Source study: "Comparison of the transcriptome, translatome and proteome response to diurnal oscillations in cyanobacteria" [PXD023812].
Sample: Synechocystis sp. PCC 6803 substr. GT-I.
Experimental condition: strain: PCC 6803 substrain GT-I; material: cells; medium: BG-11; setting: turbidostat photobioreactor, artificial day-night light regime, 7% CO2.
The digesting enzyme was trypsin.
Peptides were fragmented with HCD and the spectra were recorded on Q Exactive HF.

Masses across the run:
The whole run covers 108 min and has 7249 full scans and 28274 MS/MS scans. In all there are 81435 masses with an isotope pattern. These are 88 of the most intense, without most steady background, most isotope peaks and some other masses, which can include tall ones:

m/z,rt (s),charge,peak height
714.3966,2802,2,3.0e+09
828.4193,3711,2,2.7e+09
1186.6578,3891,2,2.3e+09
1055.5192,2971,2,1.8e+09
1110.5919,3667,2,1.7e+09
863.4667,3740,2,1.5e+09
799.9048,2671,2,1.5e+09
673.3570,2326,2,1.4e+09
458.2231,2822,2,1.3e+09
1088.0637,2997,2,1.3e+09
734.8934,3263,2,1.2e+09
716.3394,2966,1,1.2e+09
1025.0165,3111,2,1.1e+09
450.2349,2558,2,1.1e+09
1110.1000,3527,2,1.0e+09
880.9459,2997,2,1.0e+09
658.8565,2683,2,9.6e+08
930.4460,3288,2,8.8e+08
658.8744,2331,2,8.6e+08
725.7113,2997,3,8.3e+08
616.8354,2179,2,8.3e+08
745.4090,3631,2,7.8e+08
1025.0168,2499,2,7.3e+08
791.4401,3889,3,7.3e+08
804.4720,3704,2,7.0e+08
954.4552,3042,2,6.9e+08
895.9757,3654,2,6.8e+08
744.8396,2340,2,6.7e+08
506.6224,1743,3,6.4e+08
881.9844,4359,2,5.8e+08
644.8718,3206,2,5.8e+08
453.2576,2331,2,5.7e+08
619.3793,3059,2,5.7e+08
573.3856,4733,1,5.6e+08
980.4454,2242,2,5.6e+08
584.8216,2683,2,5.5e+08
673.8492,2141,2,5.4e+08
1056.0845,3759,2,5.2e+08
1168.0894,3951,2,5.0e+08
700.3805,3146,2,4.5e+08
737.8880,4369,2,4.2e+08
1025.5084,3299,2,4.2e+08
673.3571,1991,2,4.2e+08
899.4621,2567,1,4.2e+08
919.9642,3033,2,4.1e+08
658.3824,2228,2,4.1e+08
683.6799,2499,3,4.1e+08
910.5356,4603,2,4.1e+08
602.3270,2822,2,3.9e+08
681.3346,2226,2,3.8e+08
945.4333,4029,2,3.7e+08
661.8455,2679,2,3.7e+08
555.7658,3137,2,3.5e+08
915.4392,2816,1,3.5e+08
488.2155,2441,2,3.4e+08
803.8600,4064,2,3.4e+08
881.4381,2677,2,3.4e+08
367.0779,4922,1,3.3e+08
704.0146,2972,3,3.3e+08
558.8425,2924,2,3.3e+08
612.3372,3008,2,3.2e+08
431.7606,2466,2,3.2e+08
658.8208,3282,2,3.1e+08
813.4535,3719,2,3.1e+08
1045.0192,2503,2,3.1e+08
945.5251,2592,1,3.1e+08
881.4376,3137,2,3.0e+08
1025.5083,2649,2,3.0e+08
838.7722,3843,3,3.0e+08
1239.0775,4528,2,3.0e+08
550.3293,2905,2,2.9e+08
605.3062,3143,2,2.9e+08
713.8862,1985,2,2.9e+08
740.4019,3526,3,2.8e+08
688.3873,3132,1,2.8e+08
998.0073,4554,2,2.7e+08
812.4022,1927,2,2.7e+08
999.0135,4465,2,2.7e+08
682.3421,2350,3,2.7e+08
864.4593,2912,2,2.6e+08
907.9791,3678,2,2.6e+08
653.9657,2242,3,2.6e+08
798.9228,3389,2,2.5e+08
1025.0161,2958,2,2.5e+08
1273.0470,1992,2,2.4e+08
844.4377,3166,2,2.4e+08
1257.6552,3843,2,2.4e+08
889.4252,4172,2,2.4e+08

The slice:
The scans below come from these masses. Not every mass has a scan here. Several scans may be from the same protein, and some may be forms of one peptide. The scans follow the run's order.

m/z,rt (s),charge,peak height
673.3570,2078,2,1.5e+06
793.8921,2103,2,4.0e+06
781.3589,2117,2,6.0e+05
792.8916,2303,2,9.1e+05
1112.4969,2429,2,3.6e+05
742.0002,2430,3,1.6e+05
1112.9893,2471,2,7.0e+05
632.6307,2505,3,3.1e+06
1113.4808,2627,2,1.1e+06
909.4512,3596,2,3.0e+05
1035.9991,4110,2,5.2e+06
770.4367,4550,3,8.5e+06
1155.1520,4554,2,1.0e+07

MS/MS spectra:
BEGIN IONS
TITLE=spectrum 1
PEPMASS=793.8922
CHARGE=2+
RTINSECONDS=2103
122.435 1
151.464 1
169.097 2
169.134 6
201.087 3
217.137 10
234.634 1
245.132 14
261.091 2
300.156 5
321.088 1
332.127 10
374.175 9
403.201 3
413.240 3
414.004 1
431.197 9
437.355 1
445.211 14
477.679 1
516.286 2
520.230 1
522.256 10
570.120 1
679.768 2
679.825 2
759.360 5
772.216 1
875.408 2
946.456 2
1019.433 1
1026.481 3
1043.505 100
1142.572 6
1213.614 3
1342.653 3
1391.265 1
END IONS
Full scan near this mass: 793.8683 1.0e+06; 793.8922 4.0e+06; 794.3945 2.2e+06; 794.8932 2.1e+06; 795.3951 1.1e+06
Sequences that fit:
  IMEAVPANQLC(+57.02)GQR (high)
Matched peaks: 169.097 (internal-PA); 201.087 (internal-EA); 217.137 (a2); 245.132 (b2); 261.091 (internal-ME); 300.156 (internal-EAV); 332.127 (internal-MEA); 374.175 (b3); 431.197 (internal-MEAV); 445.211 (b4); 520.230 (y4); 522.256 (y9 2+); 875.408 (y7); 946.456 (y8); 1026.481 (y9-NH3); 1043.505 (y9); 1142.572 (y10); 1213.614 (y11); 1342.653 (y12)

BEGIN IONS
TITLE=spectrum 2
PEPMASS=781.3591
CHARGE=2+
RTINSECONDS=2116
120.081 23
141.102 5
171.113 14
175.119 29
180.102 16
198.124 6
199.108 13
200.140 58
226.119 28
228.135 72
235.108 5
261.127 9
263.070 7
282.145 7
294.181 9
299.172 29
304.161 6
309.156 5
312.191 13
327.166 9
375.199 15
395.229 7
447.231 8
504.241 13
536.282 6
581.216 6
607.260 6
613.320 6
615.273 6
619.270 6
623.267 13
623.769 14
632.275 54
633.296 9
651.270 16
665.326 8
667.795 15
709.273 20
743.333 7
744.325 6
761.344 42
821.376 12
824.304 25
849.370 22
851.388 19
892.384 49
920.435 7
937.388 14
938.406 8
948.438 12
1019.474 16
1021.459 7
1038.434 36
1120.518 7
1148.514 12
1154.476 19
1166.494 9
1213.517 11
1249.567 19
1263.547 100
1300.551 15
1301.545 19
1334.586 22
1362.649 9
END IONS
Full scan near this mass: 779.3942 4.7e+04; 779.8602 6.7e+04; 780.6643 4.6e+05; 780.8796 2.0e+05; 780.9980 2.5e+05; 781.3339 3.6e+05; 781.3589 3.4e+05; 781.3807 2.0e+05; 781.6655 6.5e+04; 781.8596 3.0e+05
Sequences that fit:
  NIAPQTIDQMC(+57.02)DR (high)
Matched peaks: 175.119 (y1); 198.124 (internal-PQ-CO); 200.140 (a2); 226.119 (internal-PQ); 228.135 (b2); 282.145 (b3-NH3); 299.172 (b3); 309.156 (internal-PQT-H2O); 327.166 (internal-PQT); 581.216 (y4); 623.267 (y10-H2O 2+); 623.769 (y10-NH3 2+); 632.275 (y10 2+); 667.795 (y11 2+); 709.273 (y5); 824.304 (y6); 937.388 (y7); 1038.434 (y8); 1166.494 (y9); 1263.547 (y10); 1334.586 (y11)
Likely interfering peptide: LGEVHEGESTM(+15.99)DFMEQEAER, 3+, precursor 780.66. Ions: 171.113 (b2); 304.161 (y2); 375.199 (y3); 504.241 (y4); 536.282 (b5); 665.326 (b6); 761.344 (y6); 851.388 (b8); 892.384 (y7); 1154.476 (y9)

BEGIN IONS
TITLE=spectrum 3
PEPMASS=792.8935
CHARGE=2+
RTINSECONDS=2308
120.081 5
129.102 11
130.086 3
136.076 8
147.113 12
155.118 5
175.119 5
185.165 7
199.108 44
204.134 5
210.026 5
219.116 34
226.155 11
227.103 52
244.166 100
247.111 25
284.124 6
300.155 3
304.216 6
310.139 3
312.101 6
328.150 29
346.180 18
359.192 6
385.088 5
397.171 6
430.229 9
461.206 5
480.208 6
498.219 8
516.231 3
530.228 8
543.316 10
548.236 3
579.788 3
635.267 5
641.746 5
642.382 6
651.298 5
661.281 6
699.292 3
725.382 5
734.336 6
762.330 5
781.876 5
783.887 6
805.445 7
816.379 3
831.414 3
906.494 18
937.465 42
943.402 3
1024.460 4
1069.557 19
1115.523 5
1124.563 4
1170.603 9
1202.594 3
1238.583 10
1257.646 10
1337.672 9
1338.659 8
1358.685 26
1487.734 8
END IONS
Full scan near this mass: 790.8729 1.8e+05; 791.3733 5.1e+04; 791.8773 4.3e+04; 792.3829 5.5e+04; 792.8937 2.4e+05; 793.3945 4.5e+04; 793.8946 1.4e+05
Sequences that fit:
  PETSTYTYVIADPK (high)
Matched peaks: 129.102 (y1-H2O); 130.086 (y1-NH3); 136.076 (imm(Y)); 147.113 (y1); 199.108 (a2); 226.155 (y2-H2O); 227.103 (b2); 244.166 (y2); 284.124 (internal-ADP); 300.155 (a3); 310.139 (b3-H2O); 328.150 (b3); 359.192 (y3); 397.171 (b4-H2O); 430.229 (y4); 498.219 (b5-H2O); 516.231 (b5); 543.316 (y5); 642.382 (y6); 661.281 (b6-H2O); 762.330 (b7-H2O); 783.887 (p-H2O 2+); 805.445 (y7); 906.494 (y8); 943.402 (b8); 1024.460 (b9-H2O); 1069.557 (y9); 1170.603 (y10); 1257.646 (y11); 1358.685 (y12); 1487.734 (y13)

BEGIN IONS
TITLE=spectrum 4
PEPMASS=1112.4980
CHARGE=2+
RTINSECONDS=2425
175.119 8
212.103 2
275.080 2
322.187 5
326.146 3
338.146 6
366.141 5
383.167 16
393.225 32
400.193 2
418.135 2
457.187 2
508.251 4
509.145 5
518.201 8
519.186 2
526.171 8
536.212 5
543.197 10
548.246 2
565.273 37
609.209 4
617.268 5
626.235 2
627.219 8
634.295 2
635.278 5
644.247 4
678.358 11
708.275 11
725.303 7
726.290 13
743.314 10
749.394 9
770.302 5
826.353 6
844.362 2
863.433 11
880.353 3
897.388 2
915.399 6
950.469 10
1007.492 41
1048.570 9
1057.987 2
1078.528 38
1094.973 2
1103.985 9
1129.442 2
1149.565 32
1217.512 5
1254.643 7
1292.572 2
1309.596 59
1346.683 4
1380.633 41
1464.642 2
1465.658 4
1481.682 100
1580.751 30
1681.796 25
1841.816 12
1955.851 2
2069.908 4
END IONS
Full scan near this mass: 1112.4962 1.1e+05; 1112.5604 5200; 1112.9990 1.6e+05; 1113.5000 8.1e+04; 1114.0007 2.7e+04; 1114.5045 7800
Sequences that fit:
  GPNNC(+57.02)TVTAC(+57.02)AAGSNAIGDAFR (high)
Matched peaks: 175.119 (y1); 212.103 (internal-PN); 275.080 (internal-NC(+57.02)); 322.187 (y2); 326.146 (internal-PNN); 366.141 (b4-NH3); 383.167 (b4); 393.225 (y3); 508.251 (y4); 526.171 (b5-NH3); 543.197 (b5); 548.246 (y5-NH3); 565.273 (y5); 626.235 (b6-H2O); 627.219 (b6-NH3); 644.247 (b6); 678.358 (y6); 725.303 (b7-H2O); 726.290 (b7-NH3); 743.314 (b7); 749.394 (y7); 826.353 (b8-H2O); 844.362 (b8); 863.433 (y8); 897.388 (b9-H2O); 915.399 (b9); 950.469 (y9); 1007.492 (y10); 1078.528 (y11); 1103.985 (p-NH3 2+); 1129.442 (b11-NH3); 1149.565 (y12); 1217.512 (b12); 1292.572 (y13-NH3); 1309.596 (y13); 1380.633 (y14); 1464.642 (y15-NH3); 1465.658 (y15-NH3 M+1); 1481.682 (y15); 1580.751 (y16); 1681.796 (y17); 1841.816 (y18); 2069.908 (y20)

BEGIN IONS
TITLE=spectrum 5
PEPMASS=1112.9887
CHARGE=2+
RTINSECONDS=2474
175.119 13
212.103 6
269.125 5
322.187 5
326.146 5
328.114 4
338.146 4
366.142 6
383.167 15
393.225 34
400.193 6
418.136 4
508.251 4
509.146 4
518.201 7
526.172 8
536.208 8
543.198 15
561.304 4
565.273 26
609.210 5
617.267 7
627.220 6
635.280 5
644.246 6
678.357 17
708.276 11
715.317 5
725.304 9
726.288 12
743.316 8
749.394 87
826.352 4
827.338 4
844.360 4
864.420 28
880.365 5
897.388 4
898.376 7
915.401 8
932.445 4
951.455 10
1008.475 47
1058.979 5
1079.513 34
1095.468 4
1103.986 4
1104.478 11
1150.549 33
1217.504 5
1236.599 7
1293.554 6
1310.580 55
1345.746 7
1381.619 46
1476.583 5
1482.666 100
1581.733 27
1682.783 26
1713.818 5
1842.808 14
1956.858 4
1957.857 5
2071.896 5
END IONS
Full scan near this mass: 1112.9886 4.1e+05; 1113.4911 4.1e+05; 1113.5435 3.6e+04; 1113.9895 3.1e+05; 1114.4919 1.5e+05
Compared with scan 4, this peptide measures about 0.98 Da heavier. Recurring here: scan 4's b12, y1, y2, y3, y4, y5, y6 and y7. Shifted by that mass: scan 4's y8 to 864.420, y9 to 951.455, y10 to 1008.475, y11 to 1079.513, y12 to 1150.549.
Sequences that fit:
  GPNNC(+57.02)TVTAC(+57.02)AAGSN(+0.98)AIGDAFR (high)
Matched peaks: 175.119 (y1); 212.103 (internal-PN); 269.125 (b3); 322.187 (y2); 326.146 (internal-PNN); 366.142 (b4-NH3); 383.167 (b4); 393.225 (y3); 508.251 (y4); 526.172 (b5-NH3); 543.198 (b5); 565.273 (y5); 627.220 (b6-NH3); 644.246 (b6); 678.357 (y6); 715.317 (a7); 725.304 (b7-H2O); 726.288 (b7-NH3); 743.316 (b7); 749.394 (y7); 826.352 (b8-H2O); 827.338 (b8-NH3); 844.360 (b8); 864.420 (y8); 897.388 (b9-H2O); 898.376 (b9-NH3); 915.401 (b9); 951.455 (y9); 1008.475 (y10); 1079.513 (y11); 1103.986 (p-H2O 2+); 1104.478 (p-NH3 2+); 1150.549 (y12); 1217.504 (b12); 1293.554 (y13-NH3); 1310.580 (y13); 1381.619 (y14); 1476.583 (b15); 1482.666 (y15); 1581.733 (y16); 1682.783 (y17); 1842.808 (y18); 1956.858 (y19); 1957.857 (y19 M+1)

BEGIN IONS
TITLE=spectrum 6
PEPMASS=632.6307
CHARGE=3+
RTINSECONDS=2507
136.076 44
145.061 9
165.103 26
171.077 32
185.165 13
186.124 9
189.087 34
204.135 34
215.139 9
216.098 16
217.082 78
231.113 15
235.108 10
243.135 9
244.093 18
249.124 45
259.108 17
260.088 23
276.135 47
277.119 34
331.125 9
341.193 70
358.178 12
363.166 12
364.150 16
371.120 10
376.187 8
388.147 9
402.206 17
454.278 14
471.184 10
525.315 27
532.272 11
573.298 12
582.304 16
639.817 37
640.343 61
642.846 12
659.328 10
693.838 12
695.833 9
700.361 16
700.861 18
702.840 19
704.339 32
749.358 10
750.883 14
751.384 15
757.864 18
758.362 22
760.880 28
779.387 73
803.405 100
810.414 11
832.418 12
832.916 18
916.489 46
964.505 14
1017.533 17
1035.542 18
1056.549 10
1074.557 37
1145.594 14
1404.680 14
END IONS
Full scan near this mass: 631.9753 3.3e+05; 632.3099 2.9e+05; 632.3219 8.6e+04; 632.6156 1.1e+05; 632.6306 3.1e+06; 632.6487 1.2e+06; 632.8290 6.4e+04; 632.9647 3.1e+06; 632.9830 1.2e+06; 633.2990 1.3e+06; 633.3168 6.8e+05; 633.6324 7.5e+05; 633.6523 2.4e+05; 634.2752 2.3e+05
Sequences that fit:
  TDFQSGDAGTLYDAIHGK (high)
Matched peaks: 136.076 (imm(Y)); 145.061 (internal-SG); 186.124 (y2-H2O); 189.087 (a2); 204.135 (y2); 215.139 (internal-TL); 216.098 (internal-QS); 217.082 (b2); 244.093 (internal-GDA); 260.088 (internal-SGD); 276.135 (internal-FQ); 331.125 (internal-SGDA); 341.193 (y3); 363.166 (internal-FQS); 364.150 (b3); 388.147 (internal-QSGD); 402.206 (y7 2+); 454.278 (y4); 525.315 (y5); 573.298 (y11 2+); 640.343 (y6); 659.328 (y13 2+); 693.838 (y14-H2O 2+); 702.840 (y14 2+); 757.864 (y15-H2O 2+); 758.362 (y15-NH3 2+); 803.405 (y7); 916.489 (y8); 1017.533 (y9); 1056.549 (y10-H2O); 1074.557 (y10); 1145.594 (y11); 1404.680 (y14)

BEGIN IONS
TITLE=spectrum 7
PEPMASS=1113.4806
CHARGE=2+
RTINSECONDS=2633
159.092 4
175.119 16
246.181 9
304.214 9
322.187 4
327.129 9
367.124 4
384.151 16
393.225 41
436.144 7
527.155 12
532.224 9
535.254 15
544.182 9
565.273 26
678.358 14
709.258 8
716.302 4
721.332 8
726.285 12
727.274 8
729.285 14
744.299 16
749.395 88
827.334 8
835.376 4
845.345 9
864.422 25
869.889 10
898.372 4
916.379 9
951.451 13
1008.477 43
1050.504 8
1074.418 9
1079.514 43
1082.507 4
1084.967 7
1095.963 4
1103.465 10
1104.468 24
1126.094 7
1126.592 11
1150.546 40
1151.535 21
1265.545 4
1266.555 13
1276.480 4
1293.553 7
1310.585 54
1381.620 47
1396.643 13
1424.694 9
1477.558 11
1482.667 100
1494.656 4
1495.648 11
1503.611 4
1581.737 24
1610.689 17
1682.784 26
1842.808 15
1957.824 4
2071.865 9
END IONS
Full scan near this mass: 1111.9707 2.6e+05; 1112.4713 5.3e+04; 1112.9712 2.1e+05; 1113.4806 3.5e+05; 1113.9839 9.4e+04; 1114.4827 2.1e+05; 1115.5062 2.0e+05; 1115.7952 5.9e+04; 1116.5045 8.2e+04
Against scan 5, the neutral mass is about 0.98 Da heavier. The peaks in common include that scan's y11, y12, y13, y14, y15, y16, y17 and y18. Shifted by that mass: that scan's b4 to 384.151, b5 to 544.182, b7 to 744.299, b8 to 845.345, b9 to 916.379.
Sequences that fit:
  GPNN(+0.98)C(+57.02)TVTAC(+57.02)AAGSN(+0.98)AIGDAFR (low)
  GPN(+0.98)NC(+57.02)TVTAC(+57.02)AAGSN(+0.98)AIGDAFR (low)
These differ only in where the modification sits.
Matched peaks for the leading candidate: 175.119 (y1); 322.187 (y2); 327.129 (internal-PNN(+0.98)); 367.124 (b4-NH3); 384.151 (b4); 393.225 (y3); 527.155 (b5-NH3); 544.182 (b5); 565.273 (y5); 678.358 (y6); 716.302 (a7); 726.285 (b7-H2O); 727.274 (b7-NH3); 744.299 (b7); 749.395 (y7); 827.334 (b8-H2O); 845.345 (b8); 864.422 (y8); 898.372 (b9-H2O); 916.379 (b9); 951.451 (y9); 1008.477 (y10); 1079.514 (y11); 1084.967 (y21 2+); 1104.468 (p-H2O 2+); 1150.546 (y12); 1293.553 (y13-NH3); 1310.585 (y13); 1381.620 (y14); 1477.558 (b15); 1482.667 (y15); 1581.737 (y16); 1682.784 (y17); 1842.808 (y18); 1957.824 (y19); 2071.865 (y20)

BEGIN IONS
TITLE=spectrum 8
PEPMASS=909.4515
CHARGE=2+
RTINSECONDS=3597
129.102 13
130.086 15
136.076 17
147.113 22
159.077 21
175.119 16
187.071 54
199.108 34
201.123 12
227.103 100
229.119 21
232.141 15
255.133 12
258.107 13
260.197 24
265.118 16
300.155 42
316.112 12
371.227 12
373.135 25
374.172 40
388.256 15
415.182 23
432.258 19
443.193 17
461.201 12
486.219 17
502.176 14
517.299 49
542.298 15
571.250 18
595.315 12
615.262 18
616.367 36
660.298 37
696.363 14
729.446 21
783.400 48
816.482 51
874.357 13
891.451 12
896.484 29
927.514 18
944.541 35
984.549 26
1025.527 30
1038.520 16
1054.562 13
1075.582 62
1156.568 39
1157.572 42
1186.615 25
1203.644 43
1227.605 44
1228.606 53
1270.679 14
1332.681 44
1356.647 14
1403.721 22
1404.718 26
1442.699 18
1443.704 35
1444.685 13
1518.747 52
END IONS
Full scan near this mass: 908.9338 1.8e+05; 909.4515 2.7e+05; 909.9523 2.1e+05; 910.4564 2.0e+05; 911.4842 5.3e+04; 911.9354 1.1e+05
Sequences that fit:
  DAIN(+0.98)AEQMQSLVEQLK (high)
Matched peaks: 129.102 (y1-H2O); 130.086 (y1-NH3); 147.113 (y1); 159.077 (a2); 187.071 (b2); 201.123 (internal-SL); 229.119 (internal-IN(+0.98)); 258.107 (internal-EQ); 260.197 (y2); 300.155 (b3); 316.112 (internal-N(+0.98)AE); 371.227 (y3-NH3); 388.256 (y3); 415.182 (b4); 486.219 (b5); 517.299 (y4); 615.262 (b6); 616.367 (y5); 729.446 (y6); 816.482 (y7); 874.357 (b8); 927.514 (y8-NH3); 944.541 (y8); 1075.582 (y9); 1186.615 (y10-NH3); 1203.644 (y10); 1332.681 (y11); 1403.721 (y12); 1404.718 (y12 M+1); 1518.747 (y13)

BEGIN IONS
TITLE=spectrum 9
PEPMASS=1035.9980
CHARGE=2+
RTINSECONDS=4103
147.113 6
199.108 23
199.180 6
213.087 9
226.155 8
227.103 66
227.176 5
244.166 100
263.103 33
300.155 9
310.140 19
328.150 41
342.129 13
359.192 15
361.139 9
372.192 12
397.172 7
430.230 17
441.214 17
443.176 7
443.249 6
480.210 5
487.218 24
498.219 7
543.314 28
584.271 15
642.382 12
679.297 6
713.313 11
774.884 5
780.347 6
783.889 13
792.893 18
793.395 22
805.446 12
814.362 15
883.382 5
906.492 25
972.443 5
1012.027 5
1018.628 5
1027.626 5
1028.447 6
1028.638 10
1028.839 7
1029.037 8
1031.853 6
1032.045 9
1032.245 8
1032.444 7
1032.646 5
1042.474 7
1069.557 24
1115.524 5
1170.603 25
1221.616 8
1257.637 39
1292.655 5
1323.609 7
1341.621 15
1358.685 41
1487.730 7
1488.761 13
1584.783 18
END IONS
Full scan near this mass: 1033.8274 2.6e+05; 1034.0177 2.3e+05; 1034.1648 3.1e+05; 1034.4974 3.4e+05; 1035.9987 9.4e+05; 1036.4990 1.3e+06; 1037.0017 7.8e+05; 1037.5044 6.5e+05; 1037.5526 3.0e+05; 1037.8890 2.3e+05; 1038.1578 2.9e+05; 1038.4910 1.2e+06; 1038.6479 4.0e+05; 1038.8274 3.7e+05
Relative to scan 3, this peptide measures about 486.21 Da heavier. Recurring here: that scan's y6, y7, y8, y9, y10, y11, y12 and y13. Moved by the same mass: that scan's b2 to 713.313 (b6 here), b3 to 814.362 (b7 here).
Sequences that fit:
  (-17.03)-QLFDPETSTYTYVIADPK (high)
Matched peaks: 147.113 (y1); 199.108 (internal-PE-CO); 213.087 (internal-DP); 226.155 (y2-H2O); 227.103 (internal-PE); 244.166 (y2); 263.103 (internal-FD); 300.155 (internal-IAD); 310.140 (internal-PET-H2O); 328.150 (internal-PET); 342.129 (internal-DPE); 359.192 (y3); 372.192 (b3); 430.230 (y4); 443.176 (internal-DPET); 487.218 (b4); 543.314 (y5); 584.271 (b5); 642.382 (y6); 679.297 (internal-PETSTY); 713.313 (b6); 783.889 (y14-H2O 2+); 792.893 (y14 2+); 793.395 (y14 2+ M+1); 805.446 (y7); 814.362 (b7); 883.382 (b8-H2O); 906.492 (y8); 1069.557 (y9); 1170.603 (y10); 1257.637 (y11); 1358.685 (y12); 1487.730 (y13); 1584.783 (y14)

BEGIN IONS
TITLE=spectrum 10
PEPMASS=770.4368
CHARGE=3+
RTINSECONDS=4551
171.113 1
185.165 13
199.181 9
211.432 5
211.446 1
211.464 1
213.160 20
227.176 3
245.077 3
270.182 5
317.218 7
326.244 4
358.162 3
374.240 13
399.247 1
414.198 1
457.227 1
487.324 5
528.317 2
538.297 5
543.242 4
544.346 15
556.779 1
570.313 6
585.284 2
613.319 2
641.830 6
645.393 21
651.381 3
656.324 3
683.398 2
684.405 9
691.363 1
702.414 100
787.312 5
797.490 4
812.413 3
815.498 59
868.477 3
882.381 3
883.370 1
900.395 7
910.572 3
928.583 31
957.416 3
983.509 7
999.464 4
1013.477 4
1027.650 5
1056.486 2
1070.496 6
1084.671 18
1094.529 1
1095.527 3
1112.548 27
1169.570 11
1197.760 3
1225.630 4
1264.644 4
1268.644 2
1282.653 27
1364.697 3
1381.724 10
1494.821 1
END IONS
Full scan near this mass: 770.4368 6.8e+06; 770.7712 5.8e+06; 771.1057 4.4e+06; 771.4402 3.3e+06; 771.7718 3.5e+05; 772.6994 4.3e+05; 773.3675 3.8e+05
Sequences that fit:
  LVIN(+0.98)ELNADEIGVLIGTGIGGLK (fairly high)
Matched peaks: 171.113 (internal-IG); 185.165 (a2); 199.181 (internal-LI-CO); 213.160 (b2); 227.176 (internal-LI); 245.077 (internal-N(+0.98)E); 270.182 (internal-IGV); 317.218 (y3); 326.244 (b3); 358.162 (internal-IN(+0.98)E); 374.240 (y4); 399.247 (y9-H2O 2+); 414.198 (internal-LNAD); 457.227 (internal-VIN(+0.98)E); 487.324 (y5); 544.346 (y6); 570.313 (b5); 645.393 (y7); 683.398 (b6); 684.405 (y8-H2O); 702.414 (y8); 797.490 (y9-H2O); 815.498 (y9); 868.477 (b8); 910.572 (y10-H2O); 928.583 (y10); 983.509 (b9); 1027.650 (y11); 1084.671 (y12); 1094.529 (b10-H2O); 1095.527 (b10-NH3); 1112.548 (b10); 1197.760 (y13); 1225.630 (b11); 1264.644 (b12-H2O); 1282.653 (b12); 1364.697 (b13-NH3); 1381.724 (b13)

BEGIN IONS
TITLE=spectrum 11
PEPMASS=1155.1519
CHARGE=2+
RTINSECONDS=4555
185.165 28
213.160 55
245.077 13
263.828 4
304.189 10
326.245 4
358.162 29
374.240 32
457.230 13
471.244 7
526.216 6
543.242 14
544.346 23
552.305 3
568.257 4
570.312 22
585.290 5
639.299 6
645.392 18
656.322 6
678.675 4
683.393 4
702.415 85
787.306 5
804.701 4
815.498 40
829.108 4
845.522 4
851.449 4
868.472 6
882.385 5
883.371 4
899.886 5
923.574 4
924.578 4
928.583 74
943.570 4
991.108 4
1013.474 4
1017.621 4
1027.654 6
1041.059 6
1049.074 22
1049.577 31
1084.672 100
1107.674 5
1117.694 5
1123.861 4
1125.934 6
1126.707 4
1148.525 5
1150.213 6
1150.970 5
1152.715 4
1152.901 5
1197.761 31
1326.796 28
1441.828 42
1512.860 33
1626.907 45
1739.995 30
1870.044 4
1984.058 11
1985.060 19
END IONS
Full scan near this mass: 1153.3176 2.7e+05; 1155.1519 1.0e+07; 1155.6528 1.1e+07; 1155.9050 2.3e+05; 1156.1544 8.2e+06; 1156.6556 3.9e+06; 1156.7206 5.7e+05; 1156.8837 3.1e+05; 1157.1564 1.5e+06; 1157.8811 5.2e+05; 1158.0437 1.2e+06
Same neutral mass as scan 10, at another charge and at about the same time. Shared peaks include scan 10's y6, y7, y8, y9, y10, y11, y12 and y13.
Sequences that fit:
  LVIN(+0.98)ELNADEIGVLIGTGIGGLK (fairly high)
Matched peaks: 185.165 (a2); 213.160 (b2); 245.077 (internal-N(+0.98)E); 326.245 (b3); 358.162 (internal-IN(+0.98)E); 374.240 (y4); 457.230 (internal-VIN(+0.98)E); 471.244 (internal-IN(+0.98)EL); 544.346 (y6); 552.305 (b5-H2O); 570.312 (b5); 645.392 (y7); 683.393 (b6); 702.415 (y8); 815.498 (y9); 851.449 (b8-NH3); 868.472 (b8); 928.583 (y10); 1027.654 (y11); 1049.074 (y21 2+); 1049.577 (y21 2+ M+1); 1084.672 (y12); 1197.761 (y13); 1326.796 (y14); 1441.828 (y15); 1512.860 (y16); 1626.907 (y17); 1739.995 (y18); 1984.058 (y20); 1985.060 (y20 M+1)

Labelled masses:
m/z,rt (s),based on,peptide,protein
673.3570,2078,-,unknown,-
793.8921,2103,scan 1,IMEAVPANQLC(+57.02)GQR,Slr1259 protein (P73799)
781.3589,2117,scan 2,NIAPQTIDQMC(+57.02)DR,uvrA
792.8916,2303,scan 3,PETSTYTYVIADPK,Slr1259 protein (P73799)
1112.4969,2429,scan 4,GPNNC(+57.02)TVTAC(+57.02)AAGSNAIGDAFR,fabF
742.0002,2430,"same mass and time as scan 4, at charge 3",GPNNC(+57.02)TVTAC(+57.02)AAGSNAIGDAFR,fabF
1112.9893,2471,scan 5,GPNNC(+57.02)TVTAC(+57.02)AAGSN(+0.98)AIGDAFR,fabF
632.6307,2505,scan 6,TDFQSGDAGTLYDAIHGK,Slr1259 protein (P73799)
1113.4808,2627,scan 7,GPNN(+0.98)C(+57.02)TVTAC(+57.02)AAGSN(+0.98)AIGDAFR (site uncertain),fabF
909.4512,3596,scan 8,DAIN(+0.98)AEQMQSLVEQLK,minD
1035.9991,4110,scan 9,(-17.03)-QLFDPETSTYTYVIADPK,Slr1259 protein (P73799)
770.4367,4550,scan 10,LVIN(+0.98)ELNADEIGVLIGTGIGGLK,fabF
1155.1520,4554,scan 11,LVIN(+0.98)ELNADEIGVLIGTGIGGLK,fabF

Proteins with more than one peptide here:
- Scans 1, 3, 6 and 9: 4 peptides of Slr1259 protein (slr1259, P73799). These scans cover residues 5-22, 141-158 and 215-228 of its 232 residues.
- Scans 4, 5, 7, 10 and 11: 2 peptides of 3-oxoacyl-[acyl-carrier-protein] synthase 2 (fabF, P73283). These scans cover residues 94-116 and 158-179 of its 416 residues.